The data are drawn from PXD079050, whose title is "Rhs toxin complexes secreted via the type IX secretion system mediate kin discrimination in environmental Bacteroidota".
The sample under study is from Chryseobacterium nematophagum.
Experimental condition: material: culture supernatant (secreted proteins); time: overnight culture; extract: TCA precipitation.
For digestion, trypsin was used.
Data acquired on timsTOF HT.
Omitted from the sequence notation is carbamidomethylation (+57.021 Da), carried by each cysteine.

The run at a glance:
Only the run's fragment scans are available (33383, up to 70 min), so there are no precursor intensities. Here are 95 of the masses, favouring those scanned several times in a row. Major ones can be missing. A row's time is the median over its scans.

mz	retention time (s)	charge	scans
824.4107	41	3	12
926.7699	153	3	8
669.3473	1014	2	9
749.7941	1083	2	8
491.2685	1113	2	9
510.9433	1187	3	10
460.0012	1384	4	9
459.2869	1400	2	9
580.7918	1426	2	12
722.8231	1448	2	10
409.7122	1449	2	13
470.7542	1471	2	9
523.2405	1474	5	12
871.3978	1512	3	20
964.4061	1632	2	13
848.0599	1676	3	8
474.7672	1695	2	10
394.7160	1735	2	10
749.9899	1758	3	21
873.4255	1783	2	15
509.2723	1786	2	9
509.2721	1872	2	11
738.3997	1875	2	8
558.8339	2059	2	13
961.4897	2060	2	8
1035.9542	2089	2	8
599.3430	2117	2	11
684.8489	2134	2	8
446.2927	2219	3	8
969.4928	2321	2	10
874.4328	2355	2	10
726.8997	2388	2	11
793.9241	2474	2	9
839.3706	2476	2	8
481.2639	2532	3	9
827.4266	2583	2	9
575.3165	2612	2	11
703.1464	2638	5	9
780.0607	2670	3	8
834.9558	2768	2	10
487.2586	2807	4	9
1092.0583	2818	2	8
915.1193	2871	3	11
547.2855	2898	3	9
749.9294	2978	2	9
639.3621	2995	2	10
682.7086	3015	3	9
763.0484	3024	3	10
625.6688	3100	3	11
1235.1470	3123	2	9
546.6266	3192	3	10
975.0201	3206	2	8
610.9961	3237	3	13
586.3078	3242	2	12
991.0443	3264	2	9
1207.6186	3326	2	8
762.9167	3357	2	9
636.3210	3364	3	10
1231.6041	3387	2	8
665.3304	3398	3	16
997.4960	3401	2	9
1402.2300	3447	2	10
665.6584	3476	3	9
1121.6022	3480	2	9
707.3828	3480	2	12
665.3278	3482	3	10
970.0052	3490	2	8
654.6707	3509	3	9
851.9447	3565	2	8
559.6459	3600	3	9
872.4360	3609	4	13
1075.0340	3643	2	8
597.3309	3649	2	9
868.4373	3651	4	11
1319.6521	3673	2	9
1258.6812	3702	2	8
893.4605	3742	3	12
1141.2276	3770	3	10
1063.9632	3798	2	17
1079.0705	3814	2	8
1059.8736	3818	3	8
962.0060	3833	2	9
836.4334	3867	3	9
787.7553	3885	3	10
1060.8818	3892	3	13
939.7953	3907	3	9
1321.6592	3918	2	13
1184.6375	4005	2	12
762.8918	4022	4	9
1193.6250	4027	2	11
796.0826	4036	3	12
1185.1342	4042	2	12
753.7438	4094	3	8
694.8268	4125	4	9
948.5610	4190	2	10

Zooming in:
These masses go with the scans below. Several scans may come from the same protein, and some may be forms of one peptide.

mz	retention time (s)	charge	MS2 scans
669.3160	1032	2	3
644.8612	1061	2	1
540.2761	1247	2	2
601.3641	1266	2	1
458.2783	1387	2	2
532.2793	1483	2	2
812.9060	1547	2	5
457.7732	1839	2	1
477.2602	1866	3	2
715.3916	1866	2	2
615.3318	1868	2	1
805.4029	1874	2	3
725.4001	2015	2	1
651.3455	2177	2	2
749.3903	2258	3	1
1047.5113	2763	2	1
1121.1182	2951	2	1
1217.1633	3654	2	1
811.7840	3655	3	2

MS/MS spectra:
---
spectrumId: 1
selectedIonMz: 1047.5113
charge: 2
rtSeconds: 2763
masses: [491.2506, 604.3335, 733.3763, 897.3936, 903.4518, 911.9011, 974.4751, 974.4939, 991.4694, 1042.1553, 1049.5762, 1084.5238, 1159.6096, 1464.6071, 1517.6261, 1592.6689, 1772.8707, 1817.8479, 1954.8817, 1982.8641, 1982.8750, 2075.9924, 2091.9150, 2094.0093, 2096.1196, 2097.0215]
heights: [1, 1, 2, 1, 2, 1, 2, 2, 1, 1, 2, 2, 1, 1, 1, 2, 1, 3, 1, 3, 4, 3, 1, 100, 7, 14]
Likeliest peptide: IYNFTEELHDVEIGEGTK - 90%
Fragment ions: 2094.0093 [p], 1817.8479 [y_16], 733.3763 [y_7], 1084.5238 [y_10], 897.3936 [b_7], 491.2506 [y_5], 604.3335 [y_6]

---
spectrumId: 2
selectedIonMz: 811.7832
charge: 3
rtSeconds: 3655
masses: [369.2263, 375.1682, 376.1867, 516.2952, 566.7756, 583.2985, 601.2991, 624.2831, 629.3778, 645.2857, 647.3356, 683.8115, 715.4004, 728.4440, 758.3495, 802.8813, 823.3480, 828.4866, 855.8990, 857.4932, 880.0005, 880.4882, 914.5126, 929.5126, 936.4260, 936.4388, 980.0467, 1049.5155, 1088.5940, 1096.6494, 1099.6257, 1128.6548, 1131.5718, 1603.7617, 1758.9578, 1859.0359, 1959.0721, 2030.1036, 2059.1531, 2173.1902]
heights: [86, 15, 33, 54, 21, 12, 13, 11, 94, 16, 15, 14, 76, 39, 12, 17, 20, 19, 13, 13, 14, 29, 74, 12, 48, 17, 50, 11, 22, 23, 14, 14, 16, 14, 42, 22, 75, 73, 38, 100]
Likeliest peptide: FIDVTVAQAEFLGLTIPDKDLK - 90%
Fragment ions: 2173.1902 [y_20], 715.4004 [y_6], 1959.0721 [y_18], 980.0467 [y_18 2+], 1758.9578 [y_16], 376.1867 [b_3], 828.4866 [y_7], 1099.6257 [y_10], 880.0005 [y_16 2+], 929.5126 [y_8]

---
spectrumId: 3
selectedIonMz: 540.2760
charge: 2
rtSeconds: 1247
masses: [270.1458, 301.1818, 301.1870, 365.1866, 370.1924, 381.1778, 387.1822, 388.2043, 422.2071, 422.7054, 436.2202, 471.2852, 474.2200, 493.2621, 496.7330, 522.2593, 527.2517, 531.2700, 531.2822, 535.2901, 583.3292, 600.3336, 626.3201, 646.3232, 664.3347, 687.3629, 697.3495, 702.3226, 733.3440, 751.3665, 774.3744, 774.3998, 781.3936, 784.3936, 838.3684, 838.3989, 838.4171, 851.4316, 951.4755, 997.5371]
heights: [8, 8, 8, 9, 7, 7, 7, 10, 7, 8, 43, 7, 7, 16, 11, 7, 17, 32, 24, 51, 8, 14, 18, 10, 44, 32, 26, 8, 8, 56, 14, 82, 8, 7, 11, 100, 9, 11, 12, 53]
Likeliest peptide: QISSEVAM[Oxidation]AK - 99%
Fragment ions: 838.3989 [y_8], 774.3998 [y_8-CH4SO], 751.3665 [y_7], 535.2901 [y_5], 664.3347 [y_6], 436.2202 [y_4], 531.2700 [p-H2O 2+], 697.3495 [b_7-H2O], 626.3201 [b_6-H2O], 527.2517 [b_5-H2O], 600.3336 [y_6-CH4SO], 951.4755 [y_9], 646.3232 [y_6-H2O], 365.1866 [y_3], 301.1870 [a_3]

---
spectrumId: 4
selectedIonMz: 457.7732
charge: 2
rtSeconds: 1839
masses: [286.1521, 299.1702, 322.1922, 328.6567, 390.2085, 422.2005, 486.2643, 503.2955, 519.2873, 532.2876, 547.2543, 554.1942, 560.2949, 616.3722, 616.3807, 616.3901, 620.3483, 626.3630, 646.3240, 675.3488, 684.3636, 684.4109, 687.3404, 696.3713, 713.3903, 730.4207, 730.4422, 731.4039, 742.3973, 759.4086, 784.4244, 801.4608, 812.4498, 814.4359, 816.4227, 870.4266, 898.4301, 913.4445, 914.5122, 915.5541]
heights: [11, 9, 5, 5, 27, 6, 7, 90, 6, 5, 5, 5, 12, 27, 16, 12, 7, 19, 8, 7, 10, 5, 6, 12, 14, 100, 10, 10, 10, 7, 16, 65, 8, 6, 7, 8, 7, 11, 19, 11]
Likeliest peptide: LANILSQR - 99%
Fragment ions: 730.4207 [y_6], 503.2955 [y_4], 801.4608 [y_7], 390.2085 [y_3], 616.3807 [y_5], 784.4244 [y_7-NH3], 713.3903 [y_6-NH3], 286.1521 [y_2-NH3], 299.1702 [b_3], 486.2643 [y_4-NH3]

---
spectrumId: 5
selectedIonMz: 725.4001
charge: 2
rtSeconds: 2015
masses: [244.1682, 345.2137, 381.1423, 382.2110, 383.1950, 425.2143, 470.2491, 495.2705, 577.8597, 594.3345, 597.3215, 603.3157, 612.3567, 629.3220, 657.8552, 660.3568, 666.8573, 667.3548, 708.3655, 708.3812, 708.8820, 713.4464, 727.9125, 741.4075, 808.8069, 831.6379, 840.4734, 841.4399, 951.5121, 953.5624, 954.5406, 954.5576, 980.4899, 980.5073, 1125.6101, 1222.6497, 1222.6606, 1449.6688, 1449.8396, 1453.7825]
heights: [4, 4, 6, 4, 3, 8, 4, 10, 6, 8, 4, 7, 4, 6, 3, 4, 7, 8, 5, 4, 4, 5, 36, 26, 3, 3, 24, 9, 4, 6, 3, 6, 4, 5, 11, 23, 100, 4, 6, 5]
Likeliest peptide: VQPGDIVFVNHPK - 99%
Fragment ions: 1222.6606 [y_11], 741.4075 [y_6], 840.4734 [y_7], 1125.6101 [y_10], 495.2705 [y_4], 667.3548 [y_12-NH3 2+], 594.3345 [y_5], 603.3157 [y_11-NH3 2+], 666.8573 [y_12-H2O 2+], 954.5576 [y_8 iso1], 953.5624 [y_8], 382.2110 [b_4], 244.1682 [y_2], 383.1950 [internal PGDI]

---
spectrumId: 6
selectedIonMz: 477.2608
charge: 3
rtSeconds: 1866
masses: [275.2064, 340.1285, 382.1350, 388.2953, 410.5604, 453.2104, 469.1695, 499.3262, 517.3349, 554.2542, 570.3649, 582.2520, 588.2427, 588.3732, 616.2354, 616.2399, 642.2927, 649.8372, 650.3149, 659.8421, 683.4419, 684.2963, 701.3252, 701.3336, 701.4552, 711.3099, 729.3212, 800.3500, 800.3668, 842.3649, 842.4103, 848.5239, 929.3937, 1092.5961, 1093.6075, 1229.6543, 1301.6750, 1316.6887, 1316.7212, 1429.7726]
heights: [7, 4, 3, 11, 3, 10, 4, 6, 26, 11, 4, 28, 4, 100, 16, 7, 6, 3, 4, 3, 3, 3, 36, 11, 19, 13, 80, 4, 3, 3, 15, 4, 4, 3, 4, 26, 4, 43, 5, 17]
Likeliest peptide: ISHDEFLAELKK - 99%
Fragment ions: 588.3732 [y_5], 729.3212 [b_6], 1316.6887 [y_11], 701.3252 [a_6], 582.2520 [b_5], 517.3349 [y_4], 1229.6543 [y_10], 701.4552 [y_6], 1429.7726 [p], 842.4103 [b_7], 711.3099 [b_6-H2O], 388.2953 [y_3], 554.2542 [a_5], 453.2104 [b_4], 275.2064 [y_2], 499.3262 [y_4-H2O], 848.5239 [y_7], 469.1695 [internal SHDE], 570.3649 [y_5-H2O], 340.1285 [internal SHD], 1093.6075 [y_9 iso1], 382.1350 [internal HDE], 649.8372 [y_11-H2O 2+], 683.4419 [y_6-H2O], 1092.5961 [y_9]

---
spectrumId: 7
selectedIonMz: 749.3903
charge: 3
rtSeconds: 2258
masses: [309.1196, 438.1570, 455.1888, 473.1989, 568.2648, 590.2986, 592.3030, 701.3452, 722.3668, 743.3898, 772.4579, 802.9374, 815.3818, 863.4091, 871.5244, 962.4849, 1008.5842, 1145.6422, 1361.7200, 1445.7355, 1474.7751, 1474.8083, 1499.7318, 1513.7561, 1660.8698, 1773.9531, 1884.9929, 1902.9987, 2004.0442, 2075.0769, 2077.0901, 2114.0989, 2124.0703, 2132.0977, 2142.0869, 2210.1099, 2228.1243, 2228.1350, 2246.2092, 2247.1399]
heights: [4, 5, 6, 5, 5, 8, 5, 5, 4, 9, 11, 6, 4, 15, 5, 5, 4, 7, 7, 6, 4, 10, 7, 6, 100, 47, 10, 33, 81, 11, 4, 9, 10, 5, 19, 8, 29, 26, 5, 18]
Likeliest peptide: NGATEIGELSEHHVENVGLLK - 99%
Fragment ions: 1660.8698 [y_15], 2004.0442 [y_18], 1773.9531 [y_16], 1902.9987 [y_17], 2075.0769 [y_19], 772.4579 [y_7], 1474.8083 [y_13], 1884.9929 [y_17-H2O], 2114.0989 [y_20-H2O], 743.3898 [p-H2O 3+], 1145.6422 [y_10], 1361.7200 [y_12], 455.1888 [b_5-H2O], 871.5244 [y_8], 2132.0977 [y_20], 473.1989 [b_5], 1008.5842 [y_9]

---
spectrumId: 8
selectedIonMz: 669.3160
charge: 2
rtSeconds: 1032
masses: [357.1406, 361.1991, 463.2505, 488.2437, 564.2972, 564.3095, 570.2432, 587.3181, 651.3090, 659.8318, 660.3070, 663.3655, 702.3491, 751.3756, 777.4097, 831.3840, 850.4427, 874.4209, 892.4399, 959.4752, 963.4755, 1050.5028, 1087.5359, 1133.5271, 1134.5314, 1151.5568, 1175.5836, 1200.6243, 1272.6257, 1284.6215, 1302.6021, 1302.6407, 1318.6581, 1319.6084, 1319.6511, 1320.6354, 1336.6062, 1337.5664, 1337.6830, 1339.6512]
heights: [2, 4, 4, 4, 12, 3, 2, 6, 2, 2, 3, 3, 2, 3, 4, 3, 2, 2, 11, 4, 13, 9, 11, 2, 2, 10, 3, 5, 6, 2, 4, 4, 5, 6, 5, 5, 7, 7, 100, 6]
Likeliest peptide: TGEGRMENNTTK - 60%; alternatively something else - 40%
Fragment ions: 1050.5028 [y_9], 488.2437 [y_8-H2O 2+], 463.2505 [y_4], 660.3070 [p-H2O 2+]
Probably co-isolated: HIQKEDVPSER/2 at m/z 669.34, with 587.3181 [y_5], 751.3756 [b_6], 831.3840 [y_7], 850.4427 [b_7], 959.4752 [y_8], 1087.5359 [y_9], 1200.6243 [y_10]

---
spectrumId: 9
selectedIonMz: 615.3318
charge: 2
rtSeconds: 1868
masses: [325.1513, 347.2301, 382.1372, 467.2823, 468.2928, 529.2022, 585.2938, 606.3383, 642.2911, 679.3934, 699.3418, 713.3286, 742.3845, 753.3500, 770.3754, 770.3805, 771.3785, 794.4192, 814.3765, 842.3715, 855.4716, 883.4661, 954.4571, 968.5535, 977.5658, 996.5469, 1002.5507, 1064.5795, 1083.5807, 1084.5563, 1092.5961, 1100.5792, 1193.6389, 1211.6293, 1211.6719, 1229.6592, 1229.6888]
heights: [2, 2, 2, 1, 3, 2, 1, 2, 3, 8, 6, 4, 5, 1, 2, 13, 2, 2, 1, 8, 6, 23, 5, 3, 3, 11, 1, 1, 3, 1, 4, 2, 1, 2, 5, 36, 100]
Against scan 6, the neutral mass is about 200.11 Da lighter. Shared peaks include scan 6's y_9. Shifted by that mass: scan 6's b_5 to 382.1372 (b_3 here), b_6 to 529.2022 (b_4 here), b_7 to 642.2911 (b_5 here).
Likeliest peptide: HDEFLAELKK - 90%
Fragment ions: 1229.6592 [p], 842.3715 [b_7], 1092.5961 [y_9], 713.3286 [b_6], 642.2911 [b_5], 977.5658 [y_8], 382.1372 [b_3], 529.2022 [b_4], 814.3765 [a_7]

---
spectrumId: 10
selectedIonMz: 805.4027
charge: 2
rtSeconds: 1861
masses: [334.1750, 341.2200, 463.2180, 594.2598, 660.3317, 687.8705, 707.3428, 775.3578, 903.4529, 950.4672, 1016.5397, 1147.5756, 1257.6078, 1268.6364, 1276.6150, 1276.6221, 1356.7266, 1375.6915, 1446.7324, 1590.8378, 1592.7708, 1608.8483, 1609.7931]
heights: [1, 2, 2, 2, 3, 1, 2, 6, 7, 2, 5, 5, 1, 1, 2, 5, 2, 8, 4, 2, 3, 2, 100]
Likeliest peptide: YAVEMLKDQEQ[Deamidated]VR - 50%; alternatively YAVEMLKDQ[Deamidated]EQVR - 45%
Too few site-determining ions to place the modification firmly.
Fragment ions for the leading candidate: 1609.7931 [p], 1375.6915 [y_11], 903.4529 [y_7], 775.3578 [y_6], 1276.6221 [y_10], 1016.5397 [y_8], 1147.5756 [y_9], 1446.7324 [y_12], 660.3317 [y_5], 463.2180 [b_4], 594.2598 [b_5], 950.4672 [b_8], 707.3428 [b_6], 334.1750 [b_3]

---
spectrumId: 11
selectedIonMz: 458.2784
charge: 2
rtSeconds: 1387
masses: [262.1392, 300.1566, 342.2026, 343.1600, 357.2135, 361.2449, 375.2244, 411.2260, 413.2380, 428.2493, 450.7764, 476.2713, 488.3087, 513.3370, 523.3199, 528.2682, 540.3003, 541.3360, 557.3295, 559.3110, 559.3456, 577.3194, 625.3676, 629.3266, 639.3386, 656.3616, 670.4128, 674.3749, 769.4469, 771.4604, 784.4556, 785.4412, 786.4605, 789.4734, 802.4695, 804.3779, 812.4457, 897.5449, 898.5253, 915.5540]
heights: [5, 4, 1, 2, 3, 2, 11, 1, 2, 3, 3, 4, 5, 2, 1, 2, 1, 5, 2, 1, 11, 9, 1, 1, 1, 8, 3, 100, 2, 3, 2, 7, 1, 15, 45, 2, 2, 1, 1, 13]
Likeliest peptide: LKDAILDK - 99%
Fragment ions: 674.3749 [y_6], 802.4695 [y_7], 915.5540 [p], 559.3456 [y_5], 375.2244 [y_3], 656.3616 [y_6-H2O], 785.4412 [y_7-NH3], 541.3360 [b_5], 488.3087 [y_4], 262.1392 [y_2], 300.1566 [internal DAI], 428.2493 [b_4], 357.2135 [b_3], 513.3370 [a_5], 413.2380 [internal DAIL], 784.4556 [y_7-H2O], 769.4469 [b_7], 411.2260 [b_4-NH3], 523.3199 [b_5-H2O], 342.2026 [internal ILD]

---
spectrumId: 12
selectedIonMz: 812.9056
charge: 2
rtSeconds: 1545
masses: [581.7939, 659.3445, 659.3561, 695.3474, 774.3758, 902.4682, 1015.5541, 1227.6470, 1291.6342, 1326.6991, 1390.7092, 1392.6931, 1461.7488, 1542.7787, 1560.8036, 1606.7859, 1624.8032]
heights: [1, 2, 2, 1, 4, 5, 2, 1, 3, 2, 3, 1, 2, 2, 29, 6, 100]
Likeliest peptide: YAVEM[Oxidation]LKDQEQVR - 90%
Fragment ions: 1624.8032 [p], 902.4682 [y_7], 774.3758 [y_6], 1291.6342 [y_10], 1390.7092 [y_11], 1015.5541 [y_8], 659.3445 [y_5], 1326.6991 [y_11-CH4SO], 1461.7488 [y_12], 581.7939 [y_9 2+]

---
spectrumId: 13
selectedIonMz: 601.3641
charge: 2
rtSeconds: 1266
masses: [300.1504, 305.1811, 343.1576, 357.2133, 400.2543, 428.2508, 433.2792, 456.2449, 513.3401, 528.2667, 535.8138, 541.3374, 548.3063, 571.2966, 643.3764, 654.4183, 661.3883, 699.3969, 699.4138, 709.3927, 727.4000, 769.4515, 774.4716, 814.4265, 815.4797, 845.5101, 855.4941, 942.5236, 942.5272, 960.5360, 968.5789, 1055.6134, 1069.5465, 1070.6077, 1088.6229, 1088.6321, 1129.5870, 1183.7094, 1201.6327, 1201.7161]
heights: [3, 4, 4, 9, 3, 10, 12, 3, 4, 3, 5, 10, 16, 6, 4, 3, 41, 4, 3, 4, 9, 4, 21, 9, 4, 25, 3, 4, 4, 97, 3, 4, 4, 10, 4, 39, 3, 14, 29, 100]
Relative to scan 11, this peptide measures about 286.17 Da heavier. Recurring here: that scan's b_3, b_4, b_5 and b_7. Shifted by that mass: that scan's y_2 to 548.3063 (y_5 here), y_3 to 661.3883 (y_6 here), y_4 to 774.4716 (y_7 here), y_5 to 845.5101 (y_8 here), y_6 to 960.5360 (y_9 here).
Likeliest peptide: LKDAILDKASK - 99%
Fragment ions: 1201.7161 [p], 960.5360 [y_9], 661.3883 [y_6], 1088.6321 [y_10], 845.5101 [y_8], 774.4716 [y_7], 548.3063 [y_5], 433.2792 [y_4], 428.2508 [b_4], 541.3374 [b_5], 357.2133 [b_3], 535.8138 [y_10-H2O 2+], 513.3401 [a_5], 1055.6134 [b_10], 942.5272 [y_9-H2O], 305.1811 [y_3], 769.4515 [b_7], 643.3764 [y_6-H2O], 654.4183 [b_6], 968.5789 [b_9], 400.2543 [a_4]

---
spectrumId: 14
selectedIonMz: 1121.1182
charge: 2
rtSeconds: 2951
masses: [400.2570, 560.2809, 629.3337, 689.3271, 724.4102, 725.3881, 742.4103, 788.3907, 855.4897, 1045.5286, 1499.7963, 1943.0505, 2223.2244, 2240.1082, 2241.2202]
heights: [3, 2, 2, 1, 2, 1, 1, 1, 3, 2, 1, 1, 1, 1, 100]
Likeliest peptide: ALNSAATIILIDKEVECPVGK - 90%
Fragment ions: 2241.2202 [p], 400.2570 [y_4], 855.4897 [b_9], 560.2809 [y_5], 1045.5286 [y_9], 629.3337 [b_7], 724.4102 [b_8-H2O], 742.4103 [b_8], 725.3881 [b_8-NH3], 788.3907 [y_7], 689.3271 [y_6], 1943.0505 [y_18], 1499.7963 [y_13]

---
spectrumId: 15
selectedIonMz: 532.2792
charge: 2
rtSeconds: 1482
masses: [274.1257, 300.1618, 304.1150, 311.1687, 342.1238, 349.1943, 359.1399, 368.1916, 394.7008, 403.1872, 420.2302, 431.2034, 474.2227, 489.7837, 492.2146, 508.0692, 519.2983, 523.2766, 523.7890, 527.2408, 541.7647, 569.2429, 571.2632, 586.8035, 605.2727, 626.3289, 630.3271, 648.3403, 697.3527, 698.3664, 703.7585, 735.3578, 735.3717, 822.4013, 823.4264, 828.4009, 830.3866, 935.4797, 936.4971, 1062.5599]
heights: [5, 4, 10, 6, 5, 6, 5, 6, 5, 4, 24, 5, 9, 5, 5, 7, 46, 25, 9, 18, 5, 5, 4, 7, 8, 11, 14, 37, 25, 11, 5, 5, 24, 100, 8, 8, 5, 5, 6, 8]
Relative to scan 3, the neutral mass is about 15.99 Da lighter. Moved by the same mass: that scan's y_3 to 349.1943, y_4 to 420.2302, y_5 to 519.2983, y_6 to 648.3403, y_7 to 735.3717.
Likeliest peptide: QISSEVAMAK - 99%
Fragment ions: 822.4013 [y_8], 519.2983 [y_5], 648.3403 [y_6], 523.2766 [p-H2O 2+], 697.3527 [b_7-H2O], 420.2302 [y_4], 735.3717 [y_7], 527.2408 [b_5-H2O], 630.3271 [y_6-H2O], 304.1150 [internal SSE], 828.4009 [b_8-H2O], 368.1916 [y_7 2+], 349.1943 [y_3], 311.1687 [b_3-H2O], 935.4797 [y_9], 403.1872 [y_8-NH3 2+]

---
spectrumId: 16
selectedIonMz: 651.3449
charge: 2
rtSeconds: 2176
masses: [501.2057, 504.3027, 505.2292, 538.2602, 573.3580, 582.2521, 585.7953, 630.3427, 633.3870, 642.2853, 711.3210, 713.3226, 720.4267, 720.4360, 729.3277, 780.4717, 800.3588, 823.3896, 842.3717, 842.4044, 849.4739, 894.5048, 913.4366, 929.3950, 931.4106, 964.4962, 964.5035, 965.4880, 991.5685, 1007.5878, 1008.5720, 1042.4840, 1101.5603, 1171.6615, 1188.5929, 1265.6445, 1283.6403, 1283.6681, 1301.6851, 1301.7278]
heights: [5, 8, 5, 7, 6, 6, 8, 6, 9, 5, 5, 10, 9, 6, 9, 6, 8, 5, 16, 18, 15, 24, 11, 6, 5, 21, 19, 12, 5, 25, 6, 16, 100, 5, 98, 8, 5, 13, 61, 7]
Relative to scan 6, the neutral mass is about 128.09 Da lighter. Shared peaks include that scan's b_5, b_6 and b_7. Moved by the same mass: scan 6's y_6 to 573.3580 (y_5 here), y_7 to 720.4267 (y_6 here), y_9 to 964.4962 (y_8 here), y_10 to 1101.5603 (y_9 here), y_11 to 1188.5929 (y_10 here).
Likeliest peptide: ISHDEFLAELK - 99%
Fragment ions: 1101.5603 [y_9], 1188.5929 [y_10], 964.4962 [y_8], 842.4044 [b_7], 1042.4840 [b_9], 849.4739 [y_7], 913.4366 [b_8], 729.3277 [b_6], 720.4267 [y_6], 585.7953 [y_10-H2O 2+], 582.2521 [b_5], 573.3580 [y_5], 711.3210 [b_6-H2O], 505.2292 [internal DEFL]

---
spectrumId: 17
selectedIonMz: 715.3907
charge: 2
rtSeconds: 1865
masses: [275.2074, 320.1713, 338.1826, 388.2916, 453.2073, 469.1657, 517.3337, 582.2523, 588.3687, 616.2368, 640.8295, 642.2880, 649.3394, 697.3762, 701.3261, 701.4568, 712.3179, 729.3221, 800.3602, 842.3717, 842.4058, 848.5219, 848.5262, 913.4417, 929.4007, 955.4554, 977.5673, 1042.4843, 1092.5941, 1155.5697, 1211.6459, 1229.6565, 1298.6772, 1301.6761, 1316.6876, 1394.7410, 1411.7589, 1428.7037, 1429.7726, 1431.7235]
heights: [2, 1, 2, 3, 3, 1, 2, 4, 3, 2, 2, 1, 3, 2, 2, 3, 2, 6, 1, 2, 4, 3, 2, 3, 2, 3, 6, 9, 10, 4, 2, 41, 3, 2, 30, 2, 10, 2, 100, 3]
Same neutral mass as scan 6, at another charge and at about the same time. Shared peaks include scan 6's y_3, y_4, y_5, y_6, y_7, y_9, y_10 and y_11.
Likeliest peptide: ISHDEFLAELKK - 99%
Fragment ions: 1429.7726 [p], 1229.6565 [y_10], 1316.6876 [y_11], 1092.5941 [y_9], 1042.4843 [b_9], 977.5673 [y_8], 729.3221 [b_6], 582.2523 [b_5], 1155.5697 [b_10], 842.4058 [b_7], 388.2916 [y_3], 453.2073 [b_4], 913.4417 [b_8], 1298.6772 [y_11-H2O], 701.4568 [y_6], 588.3687 [y_5], 848.5219 [y_7], 1211.6459 [y_10-H2O], 338.1826 [b_3], 517.3337 [y_4], 275.2074 [y_2], 701.3261 [a_6], 320.1713 [b_3-H2O], 469.1657 [internal SHDE]

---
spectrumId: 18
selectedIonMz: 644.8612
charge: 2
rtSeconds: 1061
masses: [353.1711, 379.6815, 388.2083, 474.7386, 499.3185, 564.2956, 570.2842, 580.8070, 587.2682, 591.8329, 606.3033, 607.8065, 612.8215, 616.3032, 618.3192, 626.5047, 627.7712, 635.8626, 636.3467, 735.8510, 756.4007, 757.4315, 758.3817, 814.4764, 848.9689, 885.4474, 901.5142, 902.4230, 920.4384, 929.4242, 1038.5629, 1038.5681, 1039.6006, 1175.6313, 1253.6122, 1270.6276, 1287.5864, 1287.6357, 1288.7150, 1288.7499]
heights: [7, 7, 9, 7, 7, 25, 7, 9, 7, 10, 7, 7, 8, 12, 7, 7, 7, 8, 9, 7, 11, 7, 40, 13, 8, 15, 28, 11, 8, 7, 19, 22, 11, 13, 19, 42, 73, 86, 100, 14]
Likeliest peptide: IHHSAVIGNNVK - 90%
Fragment ions: 1288.7150 [p], 901.5142 [y_9], 1038.5681 [y_10], 814.4764 [y_8], 1175.6313 [y_11], 388.2083 [b_3], 636.3467 [p-NH3 2+]

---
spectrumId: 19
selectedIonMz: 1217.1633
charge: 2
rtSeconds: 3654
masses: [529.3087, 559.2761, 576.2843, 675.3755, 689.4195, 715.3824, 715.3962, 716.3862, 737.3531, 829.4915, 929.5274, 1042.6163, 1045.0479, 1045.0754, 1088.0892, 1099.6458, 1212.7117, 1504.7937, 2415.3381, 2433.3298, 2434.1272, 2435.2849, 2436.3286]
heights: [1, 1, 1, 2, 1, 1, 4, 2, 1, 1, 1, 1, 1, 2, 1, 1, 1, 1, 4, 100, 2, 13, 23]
The same neutral mass as scan 2, in a different charge state and at about the same time. The peaks in common include scan 2's y_6, y_8 and y_10.
Likeliest peptide: FIDVTVAQAEFLGLTIPDKDLK - 90%
Fragment ions: 2433.3298 [p], 715.3962 [y_6], 675.3755 [b_6], 929.5274 [y_8], 1042.6163 [y_9], 1212.7117 [y_11], 1504.7937 [b_14], 1099.6458 [y_10]

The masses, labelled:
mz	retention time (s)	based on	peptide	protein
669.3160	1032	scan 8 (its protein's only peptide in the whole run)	TGEGRMENNTTK (uncertain)	Uncharacterized protein (A0A3M7TJ63), if the peptide is right (rests on one peptide)
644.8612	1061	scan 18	IHHSAVIGNNVK	UDP-3-O-(3-hydroxymyristoyl)glucosamine N-acyltransferase (A0A3M7LAV7)
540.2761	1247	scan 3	QISSEVAM[Oxidation]AK	Trigger factor (A0A3M7LB21)
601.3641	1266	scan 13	LKDAILDKASK	Trigger factor (A0A3M7LB21)
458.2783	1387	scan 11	LKDAILDK	Trigger factor (A0A3M7LB21)
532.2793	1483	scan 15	QISSEVAMAK	Trigger factor (A0A3M7LB21)
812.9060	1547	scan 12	YAVEM[Oxidation]LKDQEQVR	Trigger factor (A0A3M7LB21)
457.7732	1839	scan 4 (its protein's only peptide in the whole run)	LANILSQR	Protein glutaminase domain-containing protein (A0A3M7LCN2) (rests on one peptide)
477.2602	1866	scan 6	ISHDEFLAELKK	Trigger factor (A0A3M7LB21)
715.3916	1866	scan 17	ISHDEFLAELKK	Trigger factor (A0A3M7LB21)
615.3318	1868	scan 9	HDEFLAELKK	Trigger factor (A0A3M7LB21)
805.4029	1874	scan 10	YAVEMLKDQEQ[Deamidated]VR (site uncertain)	Trigger factor (A0A3M7LB21)
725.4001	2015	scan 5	VQPGDIVFVNHPK	UDP-3-O-(3-hydroxymyristoyl)glucosamine N-acyltransferase (A0A3M7LAV7)
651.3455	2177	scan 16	ISHDEFLAELK	Trigger factor (A0A3M7LB21)
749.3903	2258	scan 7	NGATEIGELSEHHVENVGLLK	VOC family protein (A0A3M7LBX4)
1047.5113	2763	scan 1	IYNFTEELHDVEIGEGTK	UDP-3-O-(3-hydroxymyristoyl)glucosamine N-acyltransferase (A0A3M7LAV7)
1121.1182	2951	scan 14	ALNSAATIILIDKEVECPVGK	UDP-3-O-(3-hydroxymyristoyl)glucosamine N-acyltransferase (A0A3M7LAV7)
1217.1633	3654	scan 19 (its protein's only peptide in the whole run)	FIDVTVAQAEFLGLTIPDKDLK	1,2-phenylacetyl-CoA epoxidase subunit A (A0A3M7LD54) (rests on one peptide)
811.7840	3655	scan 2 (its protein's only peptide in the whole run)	FIDVTVAQAEFLGLTIPDKDLK	1,2-phenylacetyl-CoA epoxidase subunit A (A0A3M7LD54) (rests on one peptide)

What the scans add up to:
- Scans 1, 5, 14 and 18: 4 peptides of UDP-3-O-(3-hydroxymyristoyl)glucosamine N-acyltransferase (D1632_06760, A0A3M7LAV7). These scans cover residues 37-49, 54-74 and 96-125 of its 300 residues.
- Scans 3, 6, 9, 10, 11, 12, 13, 15, 16 and 17: 7 peptides of Trigger factor (D1631_06480, A0A3M7LB21). These scans cover residues 395-428 and 433-444 of its 444 residues.